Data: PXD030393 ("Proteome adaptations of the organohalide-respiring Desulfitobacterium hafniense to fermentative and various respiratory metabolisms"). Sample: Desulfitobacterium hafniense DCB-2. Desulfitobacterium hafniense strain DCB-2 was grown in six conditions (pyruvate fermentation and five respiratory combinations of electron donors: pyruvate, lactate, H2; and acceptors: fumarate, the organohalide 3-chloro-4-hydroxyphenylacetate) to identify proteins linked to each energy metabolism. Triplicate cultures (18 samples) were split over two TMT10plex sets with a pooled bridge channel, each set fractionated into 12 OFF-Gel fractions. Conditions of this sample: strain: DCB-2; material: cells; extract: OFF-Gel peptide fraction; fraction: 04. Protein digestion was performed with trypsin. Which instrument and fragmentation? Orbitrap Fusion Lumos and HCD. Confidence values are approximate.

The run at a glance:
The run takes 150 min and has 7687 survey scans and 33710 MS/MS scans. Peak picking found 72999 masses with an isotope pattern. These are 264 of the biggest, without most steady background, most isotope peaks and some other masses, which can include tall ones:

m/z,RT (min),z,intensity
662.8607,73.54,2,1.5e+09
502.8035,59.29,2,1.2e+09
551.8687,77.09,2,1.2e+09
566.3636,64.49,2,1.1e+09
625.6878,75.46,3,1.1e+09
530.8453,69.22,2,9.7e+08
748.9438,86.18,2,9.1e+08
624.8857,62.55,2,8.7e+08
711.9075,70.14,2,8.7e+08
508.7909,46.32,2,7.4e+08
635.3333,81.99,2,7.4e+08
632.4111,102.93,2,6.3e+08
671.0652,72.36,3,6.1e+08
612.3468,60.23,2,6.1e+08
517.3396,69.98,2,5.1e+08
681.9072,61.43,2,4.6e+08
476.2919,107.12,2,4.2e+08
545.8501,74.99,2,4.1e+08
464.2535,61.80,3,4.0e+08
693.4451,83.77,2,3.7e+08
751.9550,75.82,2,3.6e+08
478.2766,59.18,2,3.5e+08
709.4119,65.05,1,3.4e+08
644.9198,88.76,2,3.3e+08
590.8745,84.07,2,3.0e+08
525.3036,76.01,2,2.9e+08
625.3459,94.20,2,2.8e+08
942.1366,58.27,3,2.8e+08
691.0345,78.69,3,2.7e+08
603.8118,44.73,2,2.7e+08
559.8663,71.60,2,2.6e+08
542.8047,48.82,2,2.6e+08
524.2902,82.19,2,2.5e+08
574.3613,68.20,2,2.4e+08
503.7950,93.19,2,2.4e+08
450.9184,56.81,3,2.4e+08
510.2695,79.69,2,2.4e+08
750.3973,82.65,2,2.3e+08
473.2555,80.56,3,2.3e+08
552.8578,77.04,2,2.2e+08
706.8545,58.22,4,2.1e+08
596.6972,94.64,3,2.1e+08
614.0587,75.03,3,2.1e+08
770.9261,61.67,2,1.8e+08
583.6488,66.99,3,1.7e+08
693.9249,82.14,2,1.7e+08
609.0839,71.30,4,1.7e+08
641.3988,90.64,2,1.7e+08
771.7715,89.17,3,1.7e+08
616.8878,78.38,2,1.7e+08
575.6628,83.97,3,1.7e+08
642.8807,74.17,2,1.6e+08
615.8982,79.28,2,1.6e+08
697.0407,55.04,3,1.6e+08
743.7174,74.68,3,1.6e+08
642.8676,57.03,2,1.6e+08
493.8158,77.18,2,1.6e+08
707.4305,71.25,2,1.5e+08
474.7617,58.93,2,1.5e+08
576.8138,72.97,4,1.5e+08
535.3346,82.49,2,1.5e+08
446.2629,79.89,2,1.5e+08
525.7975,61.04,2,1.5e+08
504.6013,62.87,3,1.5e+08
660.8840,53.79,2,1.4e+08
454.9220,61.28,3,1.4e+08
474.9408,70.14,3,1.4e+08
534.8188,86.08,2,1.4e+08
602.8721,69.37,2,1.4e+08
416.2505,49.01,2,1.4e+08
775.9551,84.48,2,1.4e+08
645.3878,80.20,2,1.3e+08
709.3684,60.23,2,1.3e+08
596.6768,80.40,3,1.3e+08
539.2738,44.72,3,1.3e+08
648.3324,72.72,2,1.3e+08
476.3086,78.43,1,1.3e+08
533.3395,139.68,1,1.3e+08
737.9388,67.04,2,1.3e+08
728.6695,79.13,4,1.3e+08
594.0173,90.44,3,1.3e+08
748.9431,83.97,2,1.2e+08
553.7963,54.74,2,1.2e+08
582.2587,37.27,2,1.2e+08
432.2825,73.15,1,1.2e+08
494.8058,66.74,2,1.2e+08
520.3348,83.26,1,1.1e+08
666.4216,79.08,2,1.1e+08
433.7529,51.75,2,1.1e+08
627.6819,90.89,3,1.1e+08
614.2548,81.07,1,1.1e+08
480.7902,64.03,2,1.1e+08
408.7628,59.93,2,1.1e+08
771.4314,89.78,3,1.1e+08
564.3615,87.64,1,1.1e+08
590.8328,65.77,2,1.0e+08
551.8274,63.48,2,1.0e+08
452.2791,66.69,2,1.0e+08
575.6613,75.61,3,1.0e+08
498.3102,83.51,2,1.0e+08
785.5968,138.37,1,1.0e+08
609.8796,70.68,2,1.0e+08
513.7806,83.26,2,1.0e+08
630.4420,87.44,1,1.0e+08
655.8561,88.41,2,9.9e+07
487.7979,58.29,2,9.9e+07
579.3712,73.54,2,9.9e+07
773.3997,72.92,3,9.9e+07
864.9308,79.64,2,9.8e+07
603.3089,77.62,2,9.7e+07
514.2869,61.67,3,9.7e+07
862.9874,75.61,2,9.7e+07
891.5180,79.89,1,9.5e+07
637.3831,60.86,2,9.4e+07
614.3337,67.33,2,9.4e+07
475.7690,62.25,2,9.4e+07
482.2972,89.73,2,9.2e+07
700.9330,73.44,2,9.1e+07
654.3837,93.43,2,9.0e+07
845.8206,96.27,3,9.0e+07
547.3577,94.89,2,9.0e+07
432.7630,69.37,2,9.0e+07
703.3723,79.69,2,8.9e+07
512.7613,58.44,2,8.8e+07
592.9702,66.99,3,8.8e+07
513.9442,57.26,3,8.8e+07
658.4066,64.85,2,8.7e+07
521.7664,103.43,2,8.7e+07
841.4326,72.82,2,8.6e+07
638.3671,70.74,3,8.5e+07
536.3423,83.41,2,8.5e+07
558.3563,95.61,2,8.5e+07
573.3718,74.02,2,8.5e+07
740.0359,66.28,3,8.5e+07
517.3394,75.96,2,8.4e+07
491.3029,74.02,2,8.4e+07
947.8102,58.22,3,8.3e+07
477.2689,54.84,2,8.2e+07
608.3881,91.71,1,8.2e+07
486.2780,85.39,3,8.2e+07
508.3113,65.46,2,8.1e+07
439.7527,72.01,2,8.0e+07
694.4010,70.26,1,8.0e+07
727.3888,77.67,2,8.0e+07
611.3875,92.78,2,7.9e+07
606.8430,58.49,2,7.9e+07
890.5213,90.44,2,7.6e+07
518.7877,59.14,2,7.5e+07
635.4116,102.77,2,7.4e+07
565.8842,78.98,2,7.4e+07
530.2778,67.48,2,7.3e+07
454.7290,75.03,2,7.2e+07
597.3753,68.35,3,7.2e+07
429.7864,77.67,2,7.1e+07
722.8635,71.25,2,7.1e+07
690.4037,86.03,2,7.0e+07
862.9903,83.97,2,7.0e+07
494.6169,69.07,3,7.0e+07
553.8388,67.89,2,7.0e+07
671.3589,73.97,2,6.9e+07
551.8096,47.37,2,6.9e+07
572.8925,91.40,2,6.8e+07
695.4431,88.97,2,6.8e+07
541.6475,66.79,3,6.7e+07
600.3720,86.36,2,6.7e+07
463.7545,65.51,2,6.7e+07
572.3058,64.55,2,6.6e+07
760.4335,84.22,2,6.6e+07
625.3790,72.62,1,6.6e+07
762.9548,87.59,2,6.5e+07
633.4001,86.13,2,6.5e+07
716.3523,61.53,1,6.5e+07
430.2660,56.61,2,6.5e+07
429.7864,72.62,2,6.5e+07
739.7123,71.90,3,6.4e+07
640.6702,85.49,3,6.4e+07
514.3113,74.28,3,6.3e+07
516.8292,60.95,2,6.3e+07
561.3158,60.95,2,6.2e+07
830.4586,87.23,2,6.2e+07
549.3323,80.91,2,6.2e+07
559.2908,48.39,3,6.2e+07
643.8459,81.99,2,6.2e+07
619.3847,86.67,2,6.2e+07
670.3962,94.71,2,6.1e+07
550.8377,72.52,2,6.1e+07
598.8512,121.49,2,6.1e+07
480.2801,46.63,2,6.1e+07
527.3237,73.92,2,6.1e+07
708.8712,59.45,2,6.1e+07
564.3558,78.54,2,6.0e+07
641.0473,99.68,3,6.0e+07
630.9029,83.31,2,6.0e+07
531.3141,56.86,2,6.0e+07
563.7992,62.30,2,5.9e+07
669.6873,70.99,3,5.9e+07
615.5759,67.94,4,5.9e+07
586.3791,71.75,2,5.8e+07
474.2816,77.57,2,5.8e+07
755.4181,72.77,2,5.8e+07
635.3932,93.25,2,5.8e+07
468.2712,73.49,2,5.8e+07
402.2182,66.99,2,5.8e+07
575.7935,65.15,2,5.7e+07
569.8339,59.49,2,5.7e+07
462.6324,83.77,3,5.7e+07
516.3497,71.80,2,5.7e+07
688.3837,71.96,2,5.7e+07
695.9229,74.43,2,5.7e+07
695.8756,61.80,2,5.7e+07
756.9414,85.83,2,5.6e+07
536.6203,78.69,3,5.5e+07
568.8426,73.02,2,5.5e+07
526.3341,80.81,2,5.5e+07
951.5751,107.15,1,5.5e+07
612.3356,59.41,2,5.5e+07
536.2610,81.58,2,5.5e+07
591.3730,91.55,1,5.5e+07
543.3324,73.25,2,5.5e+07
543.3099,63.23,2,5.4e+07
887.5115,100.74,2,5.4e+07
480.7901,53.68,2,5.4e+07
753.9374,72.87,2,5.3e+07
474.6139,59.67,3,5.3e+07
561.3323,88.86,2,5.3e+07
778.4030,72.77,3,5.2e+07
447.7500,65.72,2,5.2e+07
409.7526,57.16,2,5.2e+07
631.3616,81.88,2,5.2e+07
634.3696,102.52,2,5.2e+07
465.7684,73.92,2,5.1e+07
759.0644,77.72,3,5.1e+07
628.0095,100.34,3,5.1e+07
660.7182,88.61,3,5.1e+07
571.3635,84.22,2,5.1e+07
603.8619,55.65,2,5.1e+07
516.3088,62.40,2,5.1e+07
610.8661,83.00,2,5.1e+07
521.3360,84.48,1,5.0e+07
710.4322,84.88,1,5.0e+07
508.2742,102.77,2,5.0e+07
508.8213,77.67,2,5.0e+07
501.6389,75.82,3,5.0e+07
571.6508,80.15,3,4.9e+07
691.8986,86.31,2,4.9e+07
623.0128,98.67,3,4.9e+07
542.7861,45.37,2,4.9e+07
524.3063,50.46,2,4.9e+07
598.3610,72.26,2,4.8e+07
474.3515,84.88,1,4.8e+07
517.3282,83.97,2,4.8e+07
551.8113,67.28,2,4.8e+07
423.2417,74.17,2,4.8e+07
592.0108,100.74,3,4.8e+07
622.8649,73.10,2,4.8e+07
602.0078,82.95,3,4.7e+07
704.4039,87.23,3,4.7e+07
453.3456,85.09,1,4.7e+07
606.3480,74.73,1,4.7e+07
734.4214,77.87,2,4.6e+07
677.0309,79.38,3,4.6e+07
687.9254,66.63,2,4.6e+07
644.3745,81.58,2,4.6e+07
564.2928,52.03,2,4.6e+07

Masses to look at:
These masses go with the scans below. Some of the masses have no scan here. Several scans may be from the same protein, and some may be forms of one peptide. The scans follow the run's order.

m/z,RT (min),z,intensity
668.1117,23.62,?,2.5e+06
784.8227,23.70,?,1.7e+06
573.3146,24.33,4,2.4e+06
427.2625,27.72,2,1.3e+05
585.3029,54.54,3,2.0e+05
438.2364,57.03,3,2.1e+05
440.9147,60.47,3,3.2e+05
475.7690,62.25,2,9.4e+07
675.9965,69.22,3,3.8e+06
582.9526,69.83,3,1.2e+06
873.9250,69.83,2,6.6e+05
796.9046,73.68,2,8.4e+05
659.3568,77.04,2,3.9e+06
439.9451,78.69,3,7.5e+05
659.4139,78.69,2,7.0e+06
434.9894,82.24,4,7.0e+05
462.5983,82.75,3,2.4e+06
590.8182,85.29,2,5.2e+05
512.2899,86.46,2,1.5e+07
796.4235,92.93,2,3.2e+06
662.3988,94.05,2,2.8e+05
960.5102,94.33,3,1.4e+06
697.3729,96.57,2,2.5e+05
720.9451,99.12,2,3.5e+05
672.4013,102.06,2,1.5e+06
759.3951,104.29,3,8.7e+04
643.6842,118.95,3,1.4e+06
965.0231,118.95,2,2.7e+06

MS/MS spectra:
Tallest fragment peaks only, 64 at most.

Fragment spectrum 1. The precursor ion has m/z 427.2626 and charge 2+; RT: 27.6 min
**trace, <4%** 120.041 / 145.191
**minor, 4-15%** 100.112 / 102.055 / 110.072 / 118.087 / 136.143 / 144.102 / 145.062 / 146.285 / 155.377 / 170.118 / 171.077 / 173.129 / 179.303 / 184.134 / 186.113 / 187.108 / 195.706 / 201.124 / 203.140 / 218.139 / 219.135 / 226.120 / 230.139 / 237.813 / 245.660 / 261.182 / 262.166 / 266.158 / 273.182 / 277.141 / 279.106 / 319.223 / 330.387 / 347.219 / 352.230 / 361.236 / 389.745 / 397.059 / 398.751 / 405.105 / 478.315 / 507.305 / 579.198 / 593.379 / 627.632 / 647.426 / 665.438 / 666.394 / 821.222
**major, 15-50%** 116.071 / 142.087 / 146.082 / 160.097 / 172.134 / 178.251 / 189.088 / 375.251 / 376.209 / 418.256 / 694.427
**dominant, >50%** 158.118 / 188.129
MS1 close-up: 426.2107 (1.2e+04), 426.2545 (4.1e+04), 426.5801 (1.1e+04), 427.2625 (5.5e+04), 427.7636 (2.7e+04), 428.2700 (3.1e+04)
Assignment: unknown

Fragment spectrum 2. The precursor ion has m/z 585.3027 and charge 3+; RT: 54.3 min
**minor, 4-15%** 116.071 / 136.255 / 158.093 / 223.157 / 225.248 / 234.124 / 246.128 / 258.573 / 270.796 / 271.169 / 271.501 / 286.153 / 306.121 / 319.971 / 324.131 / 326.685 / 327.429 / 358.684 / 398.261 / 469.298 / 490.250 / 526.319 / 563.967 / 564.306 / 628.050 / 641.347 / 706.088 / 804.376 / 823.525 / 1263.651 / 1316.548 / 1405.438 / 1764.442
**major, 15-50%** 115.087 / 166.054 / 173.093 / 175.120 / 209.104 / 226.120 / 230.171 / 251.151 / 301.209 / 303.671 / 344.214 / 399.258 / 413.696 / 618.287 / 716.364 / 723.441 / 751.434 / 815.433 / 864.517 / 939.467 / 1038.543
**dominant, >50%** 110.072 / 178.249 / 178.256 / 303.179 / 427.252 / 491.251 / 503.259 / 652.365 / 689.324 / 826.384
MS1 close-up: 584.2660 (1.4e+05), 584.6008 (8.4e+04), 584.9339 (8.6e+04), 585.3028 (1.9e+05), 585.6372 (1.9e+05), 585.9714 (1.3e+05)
Assignment: (tmt)-GGM(ox)PQVLHADAEQR (near certain)
From: GTP-binding protein (Dhaf_4096, B8FTL3)
Annotated peaks: b_3 (491.251), y_7 (826.384), imm H (110.072), y_6 (689.324), y_4 (503.259), b_5-CH4SO (652.365), b_3-CH4SO (427.252), y_2 (303.179), y_1 (175.120), y_8 (939.467), int. PQ (226.120), y_7 2+ (413.696), whole tag (230.171), b_6-CH4SO (751.434), y_5 (618.287), b_5 (716.364), b_6 (815.433), int. LH (251.151), int. HA (209.104), b_7-CH4SO (864.517), y_9 (1038.543), b_2 (344.214), precursor-CH4SO 3+ isotope (564.306), int. HAD (324.131), y_11 (1263.651), y_1-NH3 (158.093), precursor-CH4SO 3+ (563.967), y_2-NH3 (286.153), int. LH-CO (223.157)

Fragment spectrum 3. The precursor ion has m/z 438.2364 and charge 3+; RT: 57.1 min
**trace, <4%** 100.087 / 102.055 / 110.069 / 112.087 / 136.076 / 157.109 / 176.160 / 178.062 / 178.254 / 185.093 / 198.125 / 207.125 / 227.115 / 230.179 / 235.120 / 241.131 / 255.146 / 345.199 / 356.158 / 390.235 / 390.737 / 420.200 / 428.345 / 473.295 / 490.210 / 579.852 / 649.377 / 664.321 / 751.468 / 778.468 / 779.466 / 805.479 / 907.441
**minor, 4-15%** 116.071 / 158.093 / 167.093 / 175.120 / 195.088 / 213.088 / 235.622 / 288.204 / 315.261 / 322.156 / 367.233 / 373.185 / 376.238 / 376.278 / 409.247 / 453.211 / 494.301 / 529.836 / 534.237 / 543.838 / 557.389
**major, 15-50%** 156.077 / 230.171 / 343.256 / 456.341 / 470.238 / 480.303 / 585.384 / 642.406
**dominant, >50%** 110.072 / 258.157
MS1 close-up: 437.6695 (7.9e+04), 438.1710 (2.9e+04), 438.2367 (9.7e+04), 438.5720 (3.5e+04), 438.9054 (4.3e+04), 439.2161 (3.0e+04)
Assignment: (tmt)-ILQ(deam)GHPDM(ox)R (near certain)
From: Transketolase domain protein (Dhaf_4745, B8FYY8)
Annotated peaks: imm H (110.072), y_2-CH4SO (258.157), b_4 (642.406), b_3 (585.384), y_4-CH4SO (470.238), b_1 (343.256), whole tag (230.171), b_2 (456.341), a_1 (315.261), y_1 (175.120), y_2 (322.156), y_3-CH4SO (373.185), int. PD (213.088), y_4 (534.237), int. GH-CO (167.093), int. GH (195.088), a_3 (557.389), y_1-NH3 (158.093), a_5 (751.468), int. HP-CO (207.125), int. PD-CO (185.093), a_2 (428.345), b_5 2+ (390.235), y_6-CH4SO (664.321), imm R-NH3 (112.087), b_5 (779.466), int. HP (235.120), y_1-H2O (157.109)

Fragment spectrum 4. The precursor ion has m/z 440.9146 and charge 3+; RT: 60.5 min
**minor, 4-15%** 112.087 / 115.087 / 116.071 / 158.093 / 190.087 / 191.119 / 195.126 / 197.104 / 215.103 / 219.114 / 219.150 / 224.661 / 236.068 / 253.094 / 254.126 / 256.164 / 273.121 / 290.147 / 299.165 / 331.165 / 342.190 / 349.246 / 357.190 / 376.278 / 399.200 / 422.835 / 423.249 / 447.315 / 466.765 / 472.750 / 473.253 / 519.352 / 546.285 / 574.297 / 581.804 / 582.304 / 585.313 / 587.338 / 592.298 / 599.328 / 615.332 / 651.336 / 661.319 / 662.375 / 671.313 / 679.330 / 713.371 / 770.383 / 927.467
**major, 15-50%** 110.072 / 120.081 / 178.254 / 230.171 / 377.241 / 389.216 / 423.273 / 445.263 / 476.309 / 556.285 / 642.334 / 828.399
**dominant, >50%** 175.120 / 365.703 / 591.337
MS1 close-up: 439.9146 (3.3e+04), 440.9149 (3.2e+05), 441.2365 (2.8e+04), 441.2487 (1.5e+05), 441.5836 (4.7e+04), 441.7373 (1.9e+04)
Assignment: (tmt)-FVDAGGRVDR (near certain)
From: Large ribosomal subunit protein bL31 (rpmE, B8FZ78)
Annotated peaks: y_7 2+ (365.703), b_3 (591.337), y_1 (175.120), whole tag (230.171), b_1 (377.241), y_6-NH3 (642.334), imm F (120.081), b_2 (476.309), y_3 (389.216), y_8-NH3 (828.399), a_1 (349.246), y_7-NH3 (713.371), y_5-NH3 (585.313), y_1-NH3 (158.093), y_7-NH3 2+ (357.190), imm R-NH3 (112.087), y_2 (290.147), y_9-NH3 (927.467), y_2-NH3 (273.121), int. AGGR (342.190), b_4 (662.375), int. VD (215.103), b_7 2+ (466.765), y_9 2+ (472.750)

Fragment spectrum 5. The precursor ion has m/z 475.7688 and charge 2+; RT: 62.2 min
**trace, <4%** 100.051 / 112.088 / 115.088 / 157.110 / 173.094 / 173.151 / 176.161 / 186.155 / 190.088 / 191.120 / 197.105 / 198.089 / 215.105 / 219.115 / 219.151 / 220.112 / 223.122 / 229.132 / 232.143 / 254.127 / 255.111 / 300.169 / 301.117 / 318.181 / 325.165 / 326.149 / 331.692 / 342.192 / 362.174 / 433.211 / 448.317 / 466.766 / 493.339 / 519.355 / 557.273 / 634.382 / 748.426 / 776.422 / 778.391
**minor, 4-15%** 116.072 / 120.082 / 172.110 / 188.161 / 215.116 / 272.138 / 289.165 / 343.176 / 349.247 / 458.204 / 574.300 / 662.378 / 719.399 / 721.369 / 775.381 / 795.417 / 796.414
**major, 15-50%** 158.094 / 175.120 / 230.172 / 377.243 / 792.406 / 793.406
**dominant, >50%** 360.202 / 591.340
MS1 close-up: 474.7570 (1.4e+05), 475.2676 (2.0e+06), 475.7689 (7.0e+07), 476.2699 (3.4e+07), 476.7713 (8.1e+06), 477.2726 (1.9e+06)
Relative to scan 4, the neutral mass is about 370.20 Da lighter. Recurring here: that scan's b_1, b_3, b_4 and y_1.
Assignment: (tmt)-FVDAGGR (near certain)
From: Large ribosomal subunit protein bL31 (rpmE, B8FZ78)
Annotated peaks: y_4 (360.202), b_3 (591.340), whole tag (230.172), y_1-NH3 (158.094), y_1 (175.120), b_1 (377.243), y_3-NH3 (272.138), y_2-NH3 (215.116), a_1 (349.247), b_5 (719.399), y_4-NH3 (343.176), b_4 (662.378), y_6 (574.300), imm F (120.082), y_5-NH3 (458.204), y_3 (289.165), a_2 (448.317), b_6 (776.422), y_2 (232.143), int. VD (215.105), imm R-NH3 (112.088), y_4-H2O (342.192), int. DAGG (301.117), precursor-H2O 2+ (466.766), y_1-H2O (157.110), y_6-NH3 (557.273), a_4 (634.382), a_6 (748.426)

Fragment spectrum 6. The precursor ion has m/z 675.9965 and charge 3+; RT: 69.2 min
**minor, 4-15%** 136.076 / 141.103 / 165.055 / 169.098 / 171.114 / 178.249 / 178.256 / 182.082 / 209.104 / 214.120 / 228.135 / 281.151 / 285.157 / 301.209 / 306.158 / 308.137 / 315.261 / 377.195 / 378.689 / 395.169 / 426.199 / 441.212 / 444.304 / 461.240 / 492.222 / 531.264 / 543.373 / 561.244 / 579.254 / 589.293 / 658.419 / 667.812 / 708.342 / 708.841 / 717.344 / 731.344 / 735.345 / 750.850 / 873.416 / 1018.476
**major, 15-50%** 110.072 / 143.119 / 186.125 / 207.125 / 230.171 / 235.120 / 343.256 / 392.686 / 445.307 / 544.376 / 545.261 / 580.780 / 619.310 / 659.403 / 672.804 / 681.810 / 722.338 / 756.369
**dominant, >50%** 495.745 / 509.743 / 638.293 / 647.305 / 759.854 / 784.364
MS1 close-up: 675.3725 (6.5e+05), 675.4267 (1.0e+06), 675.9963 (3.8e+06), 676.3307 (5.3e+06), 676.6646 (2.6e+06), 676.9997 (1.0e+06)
Assignment: (tmt)-AC(cam)GEHPHAADSVGINVY (near certain)
From: Inner-membrane translocator (Dhaf_2256, B8FSS6)
Annotated peaks: b_5 (784.364), b_13 2+ (759.854), b_4 (647.305), b_10 2+ (638.293), b_7 2+ (509.743), b_11-H2O 2+ (672.804), b_8 2+ (545.261), int. HP (235.120), b_11 2+ (681.810), a_5 (756.369), int. NV-CO (186.125), whole tag (230.171), int. GI-CO (143.119), b_9 2+ (580.780), imm H (110.072), int. HP-CO (207.125), b_5 2+ (392.686), a_4 (619.310), b_12-H2O 2+ (722.338), int. PHAAD (492.222), y_1 (182.082), imm Y (136.076), int. GIN (285.157), b_15 2+ (873.416), int. NV (214.120), int. IN (228.135), b_13-H2O 2+ (750.850), int. GI (171.114), y_2 (281.151), int. PHA (306.158), b_2 (461.240), b_1 (301.209), b_6 2+ (441.212), b_7 (1018.476), int. PHAADS (579.254), int. HA (209.104), int. PHAA (377.195), int. HAAD (395.169), b_12 2+ (731.344)

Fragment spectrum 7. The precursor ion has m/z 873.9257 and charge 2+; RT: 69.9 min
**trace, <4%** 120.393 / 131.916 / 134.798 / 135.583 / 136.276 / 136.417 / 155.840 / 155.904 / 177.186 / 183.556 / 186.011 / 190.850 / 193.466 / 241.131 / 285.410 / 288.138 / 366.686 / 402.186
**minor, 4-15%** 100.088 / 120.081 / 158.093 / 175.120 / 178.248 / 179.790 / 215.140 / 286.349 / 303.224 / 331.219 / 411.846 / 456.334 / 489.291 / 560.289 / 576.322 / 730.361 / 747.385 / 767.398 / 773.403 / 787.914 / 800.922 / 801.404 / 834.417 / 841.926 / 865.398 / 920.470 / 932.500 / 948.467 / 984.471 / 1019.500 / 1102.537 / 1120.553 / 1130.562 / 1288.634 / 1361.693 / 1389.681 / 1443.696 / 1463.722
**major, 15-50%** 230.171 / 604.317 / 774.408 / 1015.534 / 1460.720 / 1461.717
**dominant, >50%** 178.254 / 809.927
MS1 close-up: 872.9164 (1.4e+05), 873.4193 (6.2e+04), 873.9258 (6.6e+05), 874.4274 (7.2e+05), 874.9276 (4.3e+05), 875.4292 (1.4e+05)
Assignment: (tmt)-TGTDM(ox)NFATLQM(ox)R (very likely)
From: Acriflavin resistance protein (Dhaf_4520, B8FWM3)
Annotated peaks: b_4 (604.317), whole tag (230.171), b_6-CH4SO (801.404), precursor-CH4SO 2+ (841.926), b_7-CH4SO (948.467), b_8-CH4SO (1019.500), a_4 (576.322), b_1 (331.219), y_8-CH4SO (932.500), b_9-CH4SO (1120.553), imm F (120.081), y_1 (175.120), a_1 (303.224), b_11-CH4SO (1361.693), b_6 (865.398), b_3 (489.291), y_1-NH3 (158.093)

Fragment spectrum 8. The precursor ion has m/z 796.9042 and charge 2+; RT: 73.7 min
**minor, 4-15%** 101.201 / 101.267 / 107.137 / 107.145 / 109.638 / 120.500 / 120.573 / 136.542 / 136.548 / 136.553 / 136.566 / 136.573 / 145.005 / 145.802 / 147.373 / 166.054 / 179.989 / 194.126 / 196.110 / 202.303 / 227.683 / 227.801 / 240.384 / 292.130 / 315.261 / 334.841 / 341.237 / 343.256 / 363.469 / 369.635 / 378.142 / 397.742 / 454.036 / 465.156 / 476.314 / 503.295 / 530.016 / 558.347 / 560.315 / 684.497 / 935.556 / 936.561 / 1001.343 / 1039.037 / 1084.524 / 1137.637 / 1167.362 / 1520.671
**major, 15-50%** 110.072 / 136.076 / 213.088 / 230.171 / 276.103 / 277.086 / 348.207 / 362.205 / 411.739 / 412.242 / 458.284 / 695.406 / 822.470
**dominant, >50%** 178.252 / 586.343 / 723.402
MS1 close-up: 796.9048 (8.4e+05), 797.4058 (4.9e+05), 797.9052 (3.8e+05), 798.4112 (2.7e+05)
Assignment: (tmt)-IDQHVISNYQM(ox) (near certain)
From: Nickel-dependent hydrogenase large subunit (Dhaf_3270, B8G2D8)
Annotated peaks: b_3 (586.343), b_4 (723.402), imm H (110.072), b_2 (458.284), b_5 (822.470), imm Y (136.076), whole tag (230.171), y_2-H2O (276.103), y_2-NH3 (277.086), b_5 2+ (411.739), a_4 (695.406), a_3 (558.347), b_6 isotope (936.561), y_1 (166.054), b_6 (935.556), b_1 (343.256), a_1 (315.261)

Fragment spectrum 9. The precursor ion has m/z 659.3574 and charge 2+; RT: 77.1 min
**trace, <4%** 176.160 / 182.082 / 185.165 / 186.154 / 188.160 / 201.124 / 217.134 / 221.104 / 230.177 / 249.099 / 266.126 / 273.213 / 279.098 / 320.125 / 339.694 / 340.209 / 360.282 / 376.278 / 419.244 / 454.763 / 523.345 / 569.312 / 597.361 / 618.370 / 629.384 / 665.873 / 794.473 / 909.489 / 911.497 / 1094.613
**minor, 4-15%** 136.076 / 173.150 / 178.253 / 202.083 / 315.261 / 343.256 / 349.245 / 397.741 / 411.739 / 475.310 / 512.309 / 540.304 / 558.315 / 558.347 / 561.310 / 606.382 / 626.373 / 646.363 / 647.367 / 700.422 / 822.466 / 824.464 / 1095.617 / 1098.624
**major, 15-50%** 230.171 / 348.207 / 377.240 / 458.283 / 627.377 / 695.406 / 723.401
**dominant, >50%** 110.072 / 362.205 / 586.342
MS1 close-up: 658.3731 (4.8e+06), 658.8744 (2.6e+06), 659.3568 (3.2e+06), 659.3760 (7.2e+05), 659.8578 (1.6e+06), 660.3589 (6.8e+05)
Against scan 8, the neutral mass is about 275.09 Da lighter. The peaks in common include that scan's b_1, b_2, b_3, b_4, b_5 and b_5 2+.
Assignment: (tmt)-IDQHVISNY (very likely)
From: Nickel-dependent hydrogenase large subunit (Dhaf_3270, B8G2D8)
Annotated peaks: b_3 (586.342), imm H (110.072), b_4 2+ (362.205), whole tag (230.171), b_2 (458.283), b_4 (723.401), a_4 (695.406), a_3 (558.347), b_1 (343.256), b_5 2+ (411.739), b_5 (822.466), a_1 (315.261), imm Y (136.076), int. SN (202.083), a_5 (794.473), y_2-NH3 (279.098), y_1 (182.082), b_3-NH3 (569.312), int. QH (266.126), int. IS (201.124)

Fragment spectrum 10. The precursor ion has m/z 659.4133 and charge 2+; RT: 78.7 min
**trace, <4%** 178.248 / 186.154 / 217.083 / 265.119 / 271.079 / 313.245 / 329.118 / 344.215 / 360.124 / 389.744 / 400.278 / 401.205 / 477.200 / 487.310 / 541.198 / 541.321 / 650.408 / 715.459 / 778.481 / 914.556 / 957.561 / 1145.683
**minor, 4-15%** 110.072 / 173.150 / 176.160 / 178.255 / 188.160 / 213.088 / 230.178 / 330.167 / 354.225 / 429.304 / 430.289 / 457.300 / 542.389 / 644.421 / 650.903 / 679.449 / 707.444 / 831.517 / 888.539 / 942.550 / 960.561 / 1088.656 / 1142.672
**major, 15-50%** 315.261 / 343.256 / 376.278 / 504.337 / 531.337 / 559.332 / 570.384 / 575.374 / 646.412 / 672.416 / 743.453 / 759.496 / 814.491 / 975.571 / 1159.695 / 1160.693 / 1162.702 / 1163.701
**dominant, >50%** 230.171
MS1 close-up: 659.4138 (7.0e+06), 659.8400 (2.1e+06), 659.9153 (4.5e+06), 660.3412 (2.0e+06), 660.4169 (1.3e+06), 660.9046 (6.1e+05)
Assignment: (tmt)-ISELAAQK(tmt) (near certain)
From: HesB/YadR/YfhF-family protein (Dhaf_3213, B8G1I0)
Annotated peaks: whole tag (230.171), y_7 (975.571), b_3 (559.332), b_5 (743.453), b_4 (672.416), y_4 (646.412), y_3 (575.374), b_1 (343.256), y_1 (376.278), a_1 (315.261), b_6 (814.491), y_2 (504.337), y_5 (759.496), a_3 (531.337), b_2 (430.289), b_7 (942.550), y_6 (888.539), a_4 (644.421), int. SEL (330.167), precursor-NH3 2+ (650.903), y_2-NH3 (487.310), a_5 (715.459), b_3-H2O (541.321), int. SE (217.083), precursor-H2O 2+ (650.408), int. SELA (401.205), a_7 (914.556), y_7-H2O (957.561)

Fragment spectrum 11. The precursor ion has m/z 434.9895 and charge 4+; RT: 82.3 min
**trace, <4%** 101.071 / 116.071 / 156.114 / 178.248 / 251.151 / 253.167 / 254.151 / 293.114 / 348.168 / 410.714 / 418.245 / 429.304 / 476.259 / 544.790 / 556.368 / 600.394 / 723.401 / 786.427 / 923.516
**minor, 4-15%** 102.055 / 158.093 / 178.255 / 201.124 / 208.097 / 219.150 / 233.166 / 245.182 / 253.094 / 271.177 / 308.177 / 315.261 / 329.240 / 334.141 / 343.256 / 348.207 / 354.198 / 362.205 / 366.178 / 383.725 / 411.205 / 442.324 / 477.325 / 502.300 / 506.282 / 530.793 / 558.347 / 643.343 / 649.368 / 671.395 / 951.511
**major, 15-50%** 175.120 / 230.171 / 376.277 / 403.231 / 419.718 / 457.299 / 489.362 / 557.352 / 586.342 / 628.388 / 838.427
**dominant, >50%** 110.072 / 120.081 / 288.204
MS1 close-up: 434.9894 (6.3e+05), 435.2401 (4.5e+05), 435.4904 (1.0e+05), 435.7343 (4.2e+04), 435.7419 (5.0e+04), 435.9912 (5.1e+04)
Assignment: (tmt)-LNEHDLHFVDIR (near certain)
From: t-SNARE coiled-coil homology domain-containing protein (Dhaf_2019, B8FRE1)
Annotated peaks: y_2 (288.204), imm H (110.072), imm F (120.081), b_5 2+ (419.718), y_1 (175.120), b_5 (838.427), b_3 (586.342), b_2 (457.299), whole tag (230.171), y_3 (403.231), y_5 (649.368), a_3 (558.347), b_6 (951.511), y_4 (502.300), b_1 (343.256), int. HD (253.094), y_2-NH3 (271.177), y_1-NH3 (158.093), a_1 (315.261), b_4 2+ (362.205), imm E (102.055), b_5-NH3 2+ (411.205), int. HDL (366.178), b_6 2+ (476.259), a_6 (923.516), y_6 (786.427), b_5-H2O 2+ (410.714), b_7 2+ (544.790), a_2 (429.304), b_4 (723.401), int. LH (251.151)

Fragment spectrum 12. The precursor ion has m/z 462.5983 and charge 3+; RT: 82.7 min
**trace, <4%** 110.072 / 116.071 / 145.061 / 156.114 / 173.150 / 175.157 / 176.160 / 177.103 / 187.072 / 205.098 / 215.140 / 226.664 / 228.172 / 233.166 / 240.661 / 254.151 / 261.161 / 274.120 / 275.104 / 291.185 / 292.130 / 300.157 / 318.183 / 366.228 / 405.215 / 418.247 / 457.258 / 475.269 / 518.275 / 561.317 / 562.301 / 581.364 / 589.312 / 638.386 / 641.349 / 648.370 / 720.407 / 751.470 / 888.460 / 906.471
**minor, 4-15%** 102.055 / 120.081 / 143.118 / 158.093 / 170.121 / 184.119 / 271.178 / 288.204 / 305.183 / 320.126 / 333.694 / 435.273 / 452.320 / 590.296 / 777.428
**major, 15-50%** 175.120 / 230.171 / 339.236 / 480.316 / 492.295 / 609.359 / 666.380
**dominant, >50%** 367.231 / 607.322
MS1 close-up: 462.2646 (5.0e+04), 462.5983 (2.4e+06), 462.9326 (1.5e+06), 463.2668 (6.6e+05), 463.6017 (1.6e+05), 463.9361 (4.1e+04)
Assignment: (tmt)-HIEGIN(deam)GFLR (near certain)
From: Peptidase C14, ICE, catalytic subunit p20, active site (Dhaf_4147, B8FTR3)
Annotated peaks: b_1 (367.231), y_5 (607.322), y_4 (492.295), whole tag (230.171), b_4 (666.380), y_1 (175.120), a_1 (339.236), b_2 (480.316), b_3 (609.359), imm F (120.081), y_5-NH3 (590.296), y_7 (777.428), y_2-NH3 (271.178), b_4 2+ (333.694), int. N(deam)GF (320.126), b_1 2+ (184.119), y_2 (288.204), b_3 2+ (305.183), y_1-NH3 (158.093), imm E (102.055), a_2 (452.320), y_3 (435.273), y_8 (906.471), y_6 (720.407), y_4-NH3 (475.269), int. GF-CO (177.103), int. FL-CO (233.166), y_3-NH3 (418.247), a_3 (581.364), int. GF (205.098), b_2 2+ (240.661), a_4 (638.386), imm H (110.072), y_8-H2O (888.460), int. EG (187.072), int. FL (261.161), int. IEG (300.157), b_4-H2O (648.370), int. GFL (318.183)

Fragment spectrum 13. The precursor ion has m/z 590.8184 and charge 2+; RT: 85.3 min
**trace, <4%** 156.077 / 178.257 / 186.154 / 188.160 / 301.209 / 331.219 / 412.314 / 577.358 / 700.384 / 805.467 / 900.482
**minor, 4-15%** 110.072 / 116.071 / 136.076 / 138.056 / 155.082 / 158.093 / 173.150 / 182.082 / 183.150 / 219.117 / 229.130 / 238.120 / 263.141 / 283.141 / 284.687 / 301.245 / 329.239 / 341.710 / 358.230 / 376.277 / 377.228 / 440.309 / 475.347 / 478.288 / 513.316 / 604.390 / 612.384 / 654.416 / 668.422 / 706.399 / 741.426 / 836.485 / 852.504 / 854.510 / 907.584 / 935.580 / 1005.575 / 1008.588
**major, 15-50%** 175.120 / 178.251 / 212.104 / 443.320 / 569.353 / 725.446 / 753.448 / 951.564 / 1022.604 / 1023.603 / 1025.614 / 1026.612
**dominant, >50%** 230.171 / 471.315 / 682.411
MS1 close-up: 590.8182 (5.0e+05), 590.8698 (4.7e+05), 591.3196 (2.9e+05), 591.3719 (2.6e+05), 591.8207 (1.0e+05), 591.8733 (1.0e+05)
Assignment: (tmt)-AGLPNAM(ox)VY (near certain)
From: D-amino-acid transaminase (Dhaf_4429, B8FVN2)
Annotated peaks: b_3 (471.315), b_5 (682.411), whole tag (230.171), b_6 (753.448), a_3 (443.320), b_2 (358.230), imm Y (136.076), int. PNA (283.141), y_1 (182.082), a_5 (654.416), b_7-CH4SO (836.485), y_2-H2O (263.141), b_7 (900.482), b_1 (301.209)

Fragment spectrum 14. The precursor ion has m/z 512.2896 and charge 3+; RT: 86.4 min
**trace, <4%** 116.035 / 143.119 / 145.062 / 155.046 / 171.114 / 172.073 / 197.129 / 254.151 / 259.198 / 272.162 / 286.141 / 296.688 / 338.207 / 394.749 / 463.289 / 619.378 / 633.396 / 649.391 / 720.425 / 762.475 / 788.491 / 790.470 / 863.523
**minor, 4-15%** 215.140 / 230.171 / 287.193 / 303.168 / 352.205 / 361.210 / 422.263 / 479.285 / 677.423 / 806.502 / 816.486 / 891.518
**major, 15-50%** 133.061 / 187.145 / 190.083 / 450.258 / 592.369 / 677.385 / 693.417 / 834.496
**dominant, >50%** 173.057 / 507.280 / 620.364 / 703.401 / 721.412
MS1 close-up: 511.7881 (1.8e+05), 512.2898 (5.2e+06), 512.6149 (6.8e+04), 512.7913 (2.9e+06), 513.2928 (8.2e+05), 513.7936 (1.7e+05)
Assignment: no reliable match

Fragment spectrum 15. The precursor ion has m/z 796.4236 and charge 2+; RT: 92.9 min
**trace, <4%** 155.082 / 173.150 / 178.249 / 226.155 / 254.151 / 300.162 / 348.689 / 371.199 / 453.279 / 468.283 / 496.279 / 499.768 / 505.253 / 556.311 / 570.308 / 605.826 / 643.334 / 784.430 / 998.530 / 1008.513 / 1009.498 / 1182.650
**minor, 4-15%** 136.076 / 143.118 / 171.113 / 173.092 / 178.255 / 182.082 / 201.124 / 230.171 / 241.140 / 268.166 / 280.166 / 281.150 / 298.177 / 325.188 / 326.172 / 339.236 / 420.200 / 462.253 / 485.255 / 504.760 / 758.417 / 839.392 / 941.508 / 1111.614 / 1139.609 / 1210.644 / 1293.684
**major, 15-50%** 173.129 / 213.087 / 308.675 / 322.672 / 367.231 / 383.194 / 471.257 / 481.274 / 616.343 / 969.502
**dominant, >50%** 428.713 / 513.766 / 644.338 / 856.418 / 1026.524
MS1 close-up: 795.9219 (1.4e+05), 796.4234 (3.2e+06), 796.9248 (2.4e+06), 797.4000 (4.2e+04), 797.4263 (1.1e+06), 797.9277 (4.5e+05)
Assignment: (tmt)-HNYPDIGLATVY (near certain)
From: Ferric uptake regulator, Fur family (Dhaf_2982, B8FYT2)
Annotated peaks: b_3 (644.338), b_7 2+ (513.766), b_5 (856.418), b_7 (1026.524), b_2 (481.274), a_3 (616.343), int. TV-CO (173.129), b_1 (367.231), int. PD (213.087), int. PDIG (383.194), b_6 (969.502), b_8 (1139.609), whole tag (230.171), imm Y (136.076), b_6 2+ (485.255), a_8 (1111.614), int. IG-CO (143.118), int. TV (201.124), b_7-H2O 2+ (504.760), b_10-H2O (1293.684), int. IG (171.113), y_1 (182.082), a_1 (339.236), a_6 (941.508), y_2 (281.150), int. PDI (326.172), b_5-NH3 (839.392), int. AT (173.092), b_9 (1210.644), a_2 (453.279), int. AT-H2O (155.082), b_8 2+ (570.308), a_7 (998.530), b_7-H2O (1008.513), b_7-NH3 (1009.498), b_9 2+ (605.826), b_7-NH3 2+ (505.253), int. PDIGL (496.279), a_9 (1182.650)

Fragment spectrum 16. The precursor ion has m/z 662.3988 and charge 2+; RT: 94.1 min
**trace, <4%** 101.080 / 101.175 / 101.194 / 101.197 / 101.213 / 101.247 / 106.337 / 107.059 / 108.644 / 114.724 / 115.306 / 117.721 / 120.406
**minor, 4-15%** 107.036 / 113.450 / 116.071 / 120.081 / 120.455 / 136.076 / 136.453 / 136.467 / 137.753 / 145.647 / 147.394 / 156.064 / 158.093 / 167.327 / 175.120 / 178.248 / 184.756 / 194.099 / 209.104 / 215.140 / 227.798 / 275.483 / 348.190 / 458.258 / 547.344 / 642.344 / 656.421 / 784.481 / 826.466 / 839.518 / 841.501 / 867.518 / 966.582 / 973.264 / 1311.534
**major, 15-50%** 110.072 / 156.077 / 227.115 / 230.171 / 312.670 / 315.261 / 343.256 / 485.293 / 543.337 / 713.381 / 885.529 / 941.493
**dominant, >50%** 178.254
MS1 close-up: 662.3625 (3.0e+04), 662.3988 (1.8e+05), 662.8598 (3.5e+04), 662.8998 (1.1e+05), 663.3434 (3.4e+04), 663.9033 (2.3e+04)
Assignment: (tmt)-IAEIQTVIAH (near certain)
From: Heat-inducible transcription repressor HrcA (hrcA, B8FUN6)
Annotated peaks: whole tag (230.171), imm H (110.072), y_1 (156.077), b_1 (343.256), a_1 (315.261), b_6 (885.529), b_3 (543.337), y_2 (227.115), b_5 (784.481), b_6-H2O (867.518), b_7-H2O (966.582), b_4 (656.421), y_2-H2O (209.104)

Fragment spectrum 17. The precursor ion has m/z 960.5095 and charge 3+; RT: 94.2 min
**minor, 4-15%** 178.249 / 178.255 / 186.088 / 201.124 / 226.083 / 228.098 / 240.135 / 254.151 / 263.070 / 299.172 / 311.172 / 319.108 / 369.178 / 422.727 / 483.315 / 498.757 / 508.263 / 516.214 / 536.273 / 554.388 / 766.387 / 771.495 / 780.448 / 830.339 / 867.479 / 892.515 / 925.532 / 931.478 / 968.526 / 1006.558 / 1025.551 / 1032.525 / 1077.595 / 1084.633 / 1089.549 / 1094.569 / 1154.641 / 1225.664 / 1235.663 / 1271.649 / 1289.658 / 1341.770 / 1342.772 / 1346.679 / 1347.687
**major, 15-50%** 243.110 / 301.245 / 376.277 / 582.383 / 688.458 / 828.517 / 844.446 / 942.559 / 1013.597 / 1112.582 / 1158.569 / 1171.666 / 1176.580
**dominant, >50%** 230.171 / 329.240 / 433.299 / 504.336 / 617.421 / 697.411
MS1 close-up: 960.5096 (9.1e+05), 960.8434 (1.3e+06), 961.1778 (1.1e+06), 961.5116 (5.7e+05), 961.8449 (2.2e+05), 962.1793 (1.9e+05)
Assignment: (tmt)-VPGVDM(ox)STGSLGQGLSAANGM(ox)ALAGK(tmt) (near certain)
From: Transketolase domain protein (Dhaf_4745, B8FYY8)
Annotated peaks: y_3 (504.336), b_1 (329.240), y_2 (433.299), whole tag (230.171), b_5 (697.411), y_4 (617.421), y_5 (688.458), a_1 (301.245), y_8-CH4SO (942.559), y_7-CH4SO (828.517), b_4 (582.383), y_11-CH4SO (1171.666), b_10 (1176.580), y_9-CH4SO (1013.597), b_6 (844.446), y_1 (376.277), b_10-H2O (1158.569), b_10-CH4SO (1112.582), int. GQG (243.110), b_7 (931.478), y_8 (1006.558), y_6-CH4SO (771.495), int. GQ (186.088), y_10-CH4SO (1084.633), b_8 (1032.525), b_9 (1089.549), b_11 (1289.658), a_4 (554.388), int. PGVD (369.178), b_3 (483.315), y_9 (1077.595), y_7 (892.515), b_6-CH4SO (780.448), y_11 (1235.663), int. LGQ (299.172), b_11-CH4SO (1225.664), int. PGV (254.151), b_9-CH4SO (1025.551), b_12 isotope (1347.687), int. PGVDM(ox) (516.214), b_12 (1346.679), int. DM(ox) (263.070), y_13-CH4SO isotope (1342.772), int. NGM(ox) (319.108), b_8-CH4SO (968.526), y_13-CH4SO (1341.770), b_11-H2O (1271.649), b_7-CH4SO (867.479), int. SL (201.124)

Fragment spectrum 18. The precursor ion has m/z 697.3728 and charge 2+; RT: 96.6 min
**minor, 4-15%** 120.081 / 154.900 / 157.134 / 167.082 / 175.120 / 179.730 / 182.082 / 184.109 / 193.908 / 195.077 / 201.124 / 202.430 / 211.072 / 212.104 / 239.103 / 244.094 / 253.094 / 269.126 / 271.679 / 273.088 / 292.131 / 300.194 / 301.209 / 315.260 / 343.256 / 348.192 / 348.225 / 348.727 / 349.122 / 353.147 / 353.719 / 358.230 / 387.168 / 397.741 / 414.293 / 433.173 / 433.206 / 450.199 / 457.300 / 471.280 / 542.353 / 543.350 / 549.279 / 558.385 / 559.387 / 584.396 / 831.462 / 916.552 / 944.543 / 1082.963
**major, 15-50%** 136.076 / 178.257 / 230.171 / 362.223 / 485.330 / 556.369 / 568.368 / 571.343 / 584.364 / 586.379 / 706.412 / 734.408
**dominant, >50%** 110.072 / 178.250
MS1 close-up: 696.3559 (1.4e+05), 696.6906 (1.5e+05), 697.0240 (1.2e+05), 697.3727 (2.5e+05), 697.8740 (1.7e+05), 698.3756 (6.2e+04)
Assignment: (tmt)-LNNYPLPNGY (near certain)
From: Acriflavin resistance protein (Dhaf_4520, B8FWM3)
Annotated peaks: b_3 (571.343), b_4 (734.408), imm Y (136.076), a_4 (706.412), whole tag (230.171), b_5 (831.462), a_6 (916.552), b_1 (343.256), int. PNG (269.126), a_3 (543.350), b_2 (457.300), b_6 (944.543), a_1 (315.260), y_1 (182.082), y_4 (450.199), y_3 (353.147), y_4-NH3 (433.173), y_2 (239.103)

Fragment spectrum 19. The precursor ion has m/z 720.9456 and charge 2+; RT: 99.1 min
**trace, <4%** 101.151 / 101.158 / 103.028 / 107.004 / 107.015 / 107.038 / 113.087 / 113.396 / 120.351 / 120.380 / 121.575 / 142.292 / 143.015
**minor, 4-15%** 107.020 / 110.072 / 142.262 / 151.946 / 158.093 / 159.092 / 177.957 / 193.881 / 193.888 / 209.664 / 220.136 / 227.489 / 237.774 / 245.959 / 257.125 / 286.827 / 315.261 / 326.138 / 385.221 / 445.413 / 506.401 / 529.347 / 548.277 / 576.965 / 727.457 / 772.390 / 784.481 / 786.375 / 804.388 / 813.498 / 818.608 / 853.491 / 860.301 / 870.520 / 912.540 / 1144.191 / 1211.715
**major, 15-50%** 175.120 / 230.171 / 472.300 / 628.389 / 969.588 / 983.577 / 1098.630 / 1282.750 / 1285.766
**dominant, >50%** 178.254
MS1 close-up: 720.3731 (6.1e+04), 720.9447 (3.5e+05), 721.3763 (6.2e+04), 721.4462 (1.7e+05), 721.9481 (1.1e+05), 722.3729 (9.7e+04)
Assignment: (tmt)-LEVGVGQALLGR (near certain)
From: Peptidase C14, ICE, catalytic subunit p20, active site (Dhaf_4147, B8FTR3)
Annotated peaks: whole tag (230.171), b_2 (472.300), y_11 (1098.630), b_4 (628.389), y_10 (969.588), b_8 (983.577), y_1 (175.120), b_5 (727.457), y_9 (870.520), b_6 (784.481), b_7 (912.540), a_1 (315.261), y_1-NH3 (158.093), y_5 (529.347), y_8 (813.498), y_9-NH3 (853.491), int. GQA (257.125)

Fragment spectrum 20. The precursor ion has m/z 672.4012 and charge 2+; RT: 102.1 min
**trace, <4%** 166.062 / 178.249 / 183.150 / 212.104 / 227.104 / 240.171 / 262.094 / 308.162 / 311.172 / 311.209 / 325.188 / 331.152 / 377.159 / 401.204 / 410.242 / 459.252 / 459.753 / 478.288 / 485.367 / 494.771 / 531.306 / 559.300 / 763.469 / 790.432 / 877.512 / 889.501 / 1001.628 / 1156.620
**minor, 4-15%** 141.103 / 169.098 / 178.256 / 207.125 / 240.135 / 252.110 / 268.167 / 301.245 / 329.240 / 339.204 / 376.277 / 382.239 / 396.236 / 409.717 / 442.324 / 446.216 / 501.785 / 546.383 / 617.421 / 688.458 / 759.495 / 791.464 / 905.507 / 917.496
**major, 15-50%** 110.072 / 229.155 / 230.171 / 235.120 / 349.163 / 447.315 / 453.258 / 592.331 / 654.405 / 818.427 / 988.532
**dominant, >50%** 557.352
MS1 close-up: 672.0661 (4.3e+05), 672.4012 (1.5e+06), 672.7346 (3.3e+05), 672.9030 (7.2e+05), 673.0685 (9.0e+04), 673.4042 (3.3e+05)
Assignment: (tmt)-VLDPHNPLPL (near certain)
From: Transcriptional regulator, GntR family (Dhaf_0194, B8FZH9)
Annotated peaks: b_3 (557.352), y_2 (229.155), b_6 2+ (453.258), b_4 (654.405), int. PHN (349.163), imm H (110.072), whole tag (230.171), b_5 2+ (396.236), b_1 (329.240), int. PHNP (446.216), b_2 (442.324), a_1 (301.245), b_5 (791.464), b_6 (905.507), b_7 2+ (501.785), int. NPL (325.188), int. PHNPL (559.300), a_5 (763.469), a_6 (877.512)

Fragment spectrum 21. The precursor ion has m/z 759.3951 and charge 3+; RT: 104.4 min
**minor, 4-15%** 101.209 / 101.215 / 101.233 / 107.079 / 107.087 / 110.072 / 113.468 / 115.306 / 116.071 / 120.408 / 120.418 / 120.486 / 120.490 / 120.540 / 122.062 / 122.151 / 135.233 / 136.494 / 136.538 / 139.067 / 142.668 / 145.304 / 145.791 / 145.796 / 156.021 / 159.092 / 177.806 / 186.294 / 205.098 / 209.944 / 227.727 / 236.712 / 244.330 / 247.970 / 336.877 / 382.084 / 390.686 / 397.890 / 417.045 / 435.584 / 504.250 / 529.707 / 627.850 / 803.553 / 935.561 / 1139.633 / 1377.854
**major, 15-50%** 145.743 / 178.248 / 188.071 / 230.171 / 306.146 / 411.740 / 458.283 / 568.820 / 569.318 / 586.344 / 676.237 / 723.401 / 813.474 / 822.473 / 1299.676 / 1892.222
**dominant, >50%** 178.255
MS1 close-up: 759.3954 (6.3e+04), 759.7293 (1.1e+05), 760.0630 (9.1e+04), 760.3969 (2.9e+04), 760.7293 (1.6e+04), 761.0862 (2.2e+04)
Compared with scan 8, this peptide measures about 683.37 Da heavier. The peaks in common include that scan's b_2, b_3, b_4, b_5, b_5 2+ and b_6.
Assignment: (tmt)-IDQHVISNYQM(ox)VVPTTW (near certain)
From: Nickel-dependent hydrogenase large subunit (Dhaf_3270, B8G2D8)
Annotated peaks: y_2 (306.146), b_4 (723.401), b_2 (458.283), whole tag (230.171), b_3-NH3 (569.318), b_5 2+ (411.740), b_8 2+ (568.820), b_5 (822.473), b_3 (586.344), b_6 (935.561), y_1 (205.098), imm W (159.092), imm H (110.072), y_4 (504.250)

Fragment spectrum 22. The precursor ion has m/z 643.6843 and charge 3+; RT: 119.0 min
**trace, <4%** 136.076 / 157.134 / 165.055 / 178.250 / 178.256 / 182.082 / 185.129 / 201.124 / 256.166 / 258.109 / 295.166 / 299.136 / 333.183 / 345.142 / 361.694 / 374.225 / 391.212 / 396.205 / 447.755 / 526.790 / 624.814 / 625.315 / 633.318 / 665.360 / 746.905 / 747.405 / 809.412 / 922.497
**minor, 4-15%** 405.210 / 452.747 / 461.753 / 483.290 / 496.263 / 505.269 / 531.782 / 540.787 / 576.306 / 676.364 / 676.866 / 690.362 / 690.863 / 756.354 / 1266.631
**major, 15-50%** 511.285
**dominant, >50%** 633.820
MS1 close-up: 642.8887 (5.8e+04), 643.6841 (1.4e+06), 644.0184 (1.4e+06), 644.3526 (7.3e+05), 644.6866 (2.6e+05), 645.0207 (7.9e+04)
Assignment: (tmt)-SGHPGGSLSAADILAALY (near certain)
From: Transketolase domain protein (Dhaf_4745, B8FYY8)
Annotated peaks: b_12 2+ (633.820), b_3 (511.285), b_13 2+ isotope (690.863), b_13 2+ (690.362), b_10-H2O 2+ (531.782), b_9-H2O 2+ (496.263), b_10 2+ (540.787), b_9 2+ (505.269), b_11 2+ (576.306), b_7 2+ (405.210), b_8 2+ (461.753), b_12 (1266.631), b_8-H2O 2+ (452.747), a_3 (483.290), y_2 (295.166), b_7-H2O 2+ (396.205), int. LA-CO (157.134), y_1 (182.082), int. LA (185.129), b_12-H2O 2+ isotope (625.315), b_12-H2O 2+ (624.814), b_6 2+ (361.694), imm Y (136.076), b_14 2+ isotope (747.405), b_8 (922.497), b_2 (374.225), int. AAD (258.109), int. SAAD (345.142), b_5 (665.360), b_14 2+ (746.905), b_7 (809.412), int. SL (201.124), b_5 2+ (333.183), int. LAA (256.166), int. PGGS (299.136)

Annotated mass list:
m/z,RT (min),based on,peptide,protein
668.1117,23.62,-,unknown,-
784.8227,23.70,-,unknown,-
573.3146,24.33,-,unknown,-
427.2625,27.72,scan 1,unknown,-
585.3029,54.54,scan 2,(tmt)-GGM(ox)PQVLHADAEQR,GTP-binding protein (B8FTL3)
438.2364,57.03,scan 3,(tmt)-ILQ(deam)GHPDM(ox)R,Transketolase domain protein (B8FYY8)
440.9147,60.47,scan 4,(tmt)-FVDAGGRVDR,rpmE
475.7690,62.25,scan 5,(tmt)-FVDAGGR,rpmE
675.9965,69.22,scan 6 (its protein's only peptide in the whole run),(tmt)-AC(cam)GEHPHAADSVGINVY,Inner-membrane translocator (B8FSS6) (rests on one peptide)
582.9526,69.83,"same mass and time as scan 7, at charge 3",(tmt)-TGTDM(ox)NFATLQM(ox)R,Acriflavin resistance protein (B8FWM3)
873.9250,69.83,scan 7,(tmt)-TGTDM(ox)NFATLQM(ox)R,Acriflavin resistance protein (B8FWM3)
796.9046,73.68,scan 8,(tmt)-IDQHVISNYQM(ox),Nickel-dependent hydrogenase large subunit (B8G2D8)
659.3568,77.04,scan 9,(tmt)-IDQHVISNY,Nickel-dependent hydrogenase large subunit (B8G2D8)
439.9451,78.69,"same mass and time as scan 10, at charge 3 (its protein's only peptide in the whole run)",(tmt)-ISELAAQK(tmt),HesB/YadR/YfhF-family protein (B8G1I0) (rests on one peptide)
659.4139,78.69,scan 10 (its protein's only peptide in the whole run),(tmt)-ISELAAQK(tmt),HesB/YadR/YfhF-family protein (B8G1I0) (rests on one peptide)
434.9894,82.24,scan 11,(tmt)-LNEHDLHFVDIR,t-SNARE coiled-coil homology domain-containing protein (B8FRE1)
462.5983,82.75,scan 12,(tmt)-HIEGIN(deam)GFLR,"Peptidase C14, ICE, catalytic subunit p20, active site (B8FTR3)"
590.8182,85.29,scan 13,(tmt)-AGLPNAM(ox)VY,D-amino-acid transaminase (B8FVN2)
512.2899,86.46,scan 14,unknown,-
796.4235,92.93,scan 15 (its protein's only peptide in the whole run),(tmt)-HNYPDIGLATVY,"Ferric uptake regulator, Fur family (B8FYT2) (rests on one peptide)"
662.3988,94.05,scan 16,(tmt)-IAEIQTVIAH,hrcA
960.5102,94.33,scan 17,(tmt)-VPGVDM(ox)STGSLGQGLSAANGM(ox)ALAGK(tmt),Transketolase domain protein (B8FYY8)
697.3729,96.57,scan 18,(tmt)-LNNYPLPNGY,Acriflavin resistance protein (B8FWM3)
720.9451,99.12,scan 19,(tmt)-LEVGVGQALLGR,"Peptidase C14, ICE, catalytic subunit p20, active site (B8FTR3)"
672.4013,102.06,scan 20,(tmt)-VLDPHNPLPL,"Transcriptional regulator, GntR family (B8FZH9)"
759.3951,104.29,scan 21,(tmt)-IDQHVISNYQM(ox)VVPTTW,Nickel-dependent hydrogenase large subunit (B8G2D8)
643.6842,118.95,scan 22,(tmt)-SGHPGGSLSAADILAALY,Transketolase domain protein (B8FYY8)
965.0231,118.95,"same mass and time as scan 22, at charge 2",(tmt)-SGHPGGSLSAADILAALY,Transketolase domain protein (B8FYY8)

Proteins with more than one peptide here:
- Scans 3, 17 and 22: 3 peptides of Transketolase domain protein (Dhaf_4745, B8FYY8). These scans cover residues 27-44, 98-106 and 108-133 of its 277 residues.
- Scans 4 and 5: 2 peptides of Large ribosomal subunit protein bL31 (rpmE, B8FZ78). These scans cover residues 49-58 of its 65 residues.
- Scans 7 and 18: 2 peptides of Acriflavin resistance protein (Dhaf_4520, B8FWM3). These scans cover residues 97-109 and 836-845 of its 1043 residues.
- Scans 8, 9 and 21: 3 peptides of Nickel-dependent hydrogenase large subunit (Dhaf_3270, B8G2D8). These scans cover residues 442-458 of its 517 residues.
- Scans 12 and 19: 2 peptides of Peptidase C14, ICE, catalytic subunit p20, active site (Dhaf_4147, B8FTR3). These scans cover residues 90-101 and 403-412 of its 433 residues.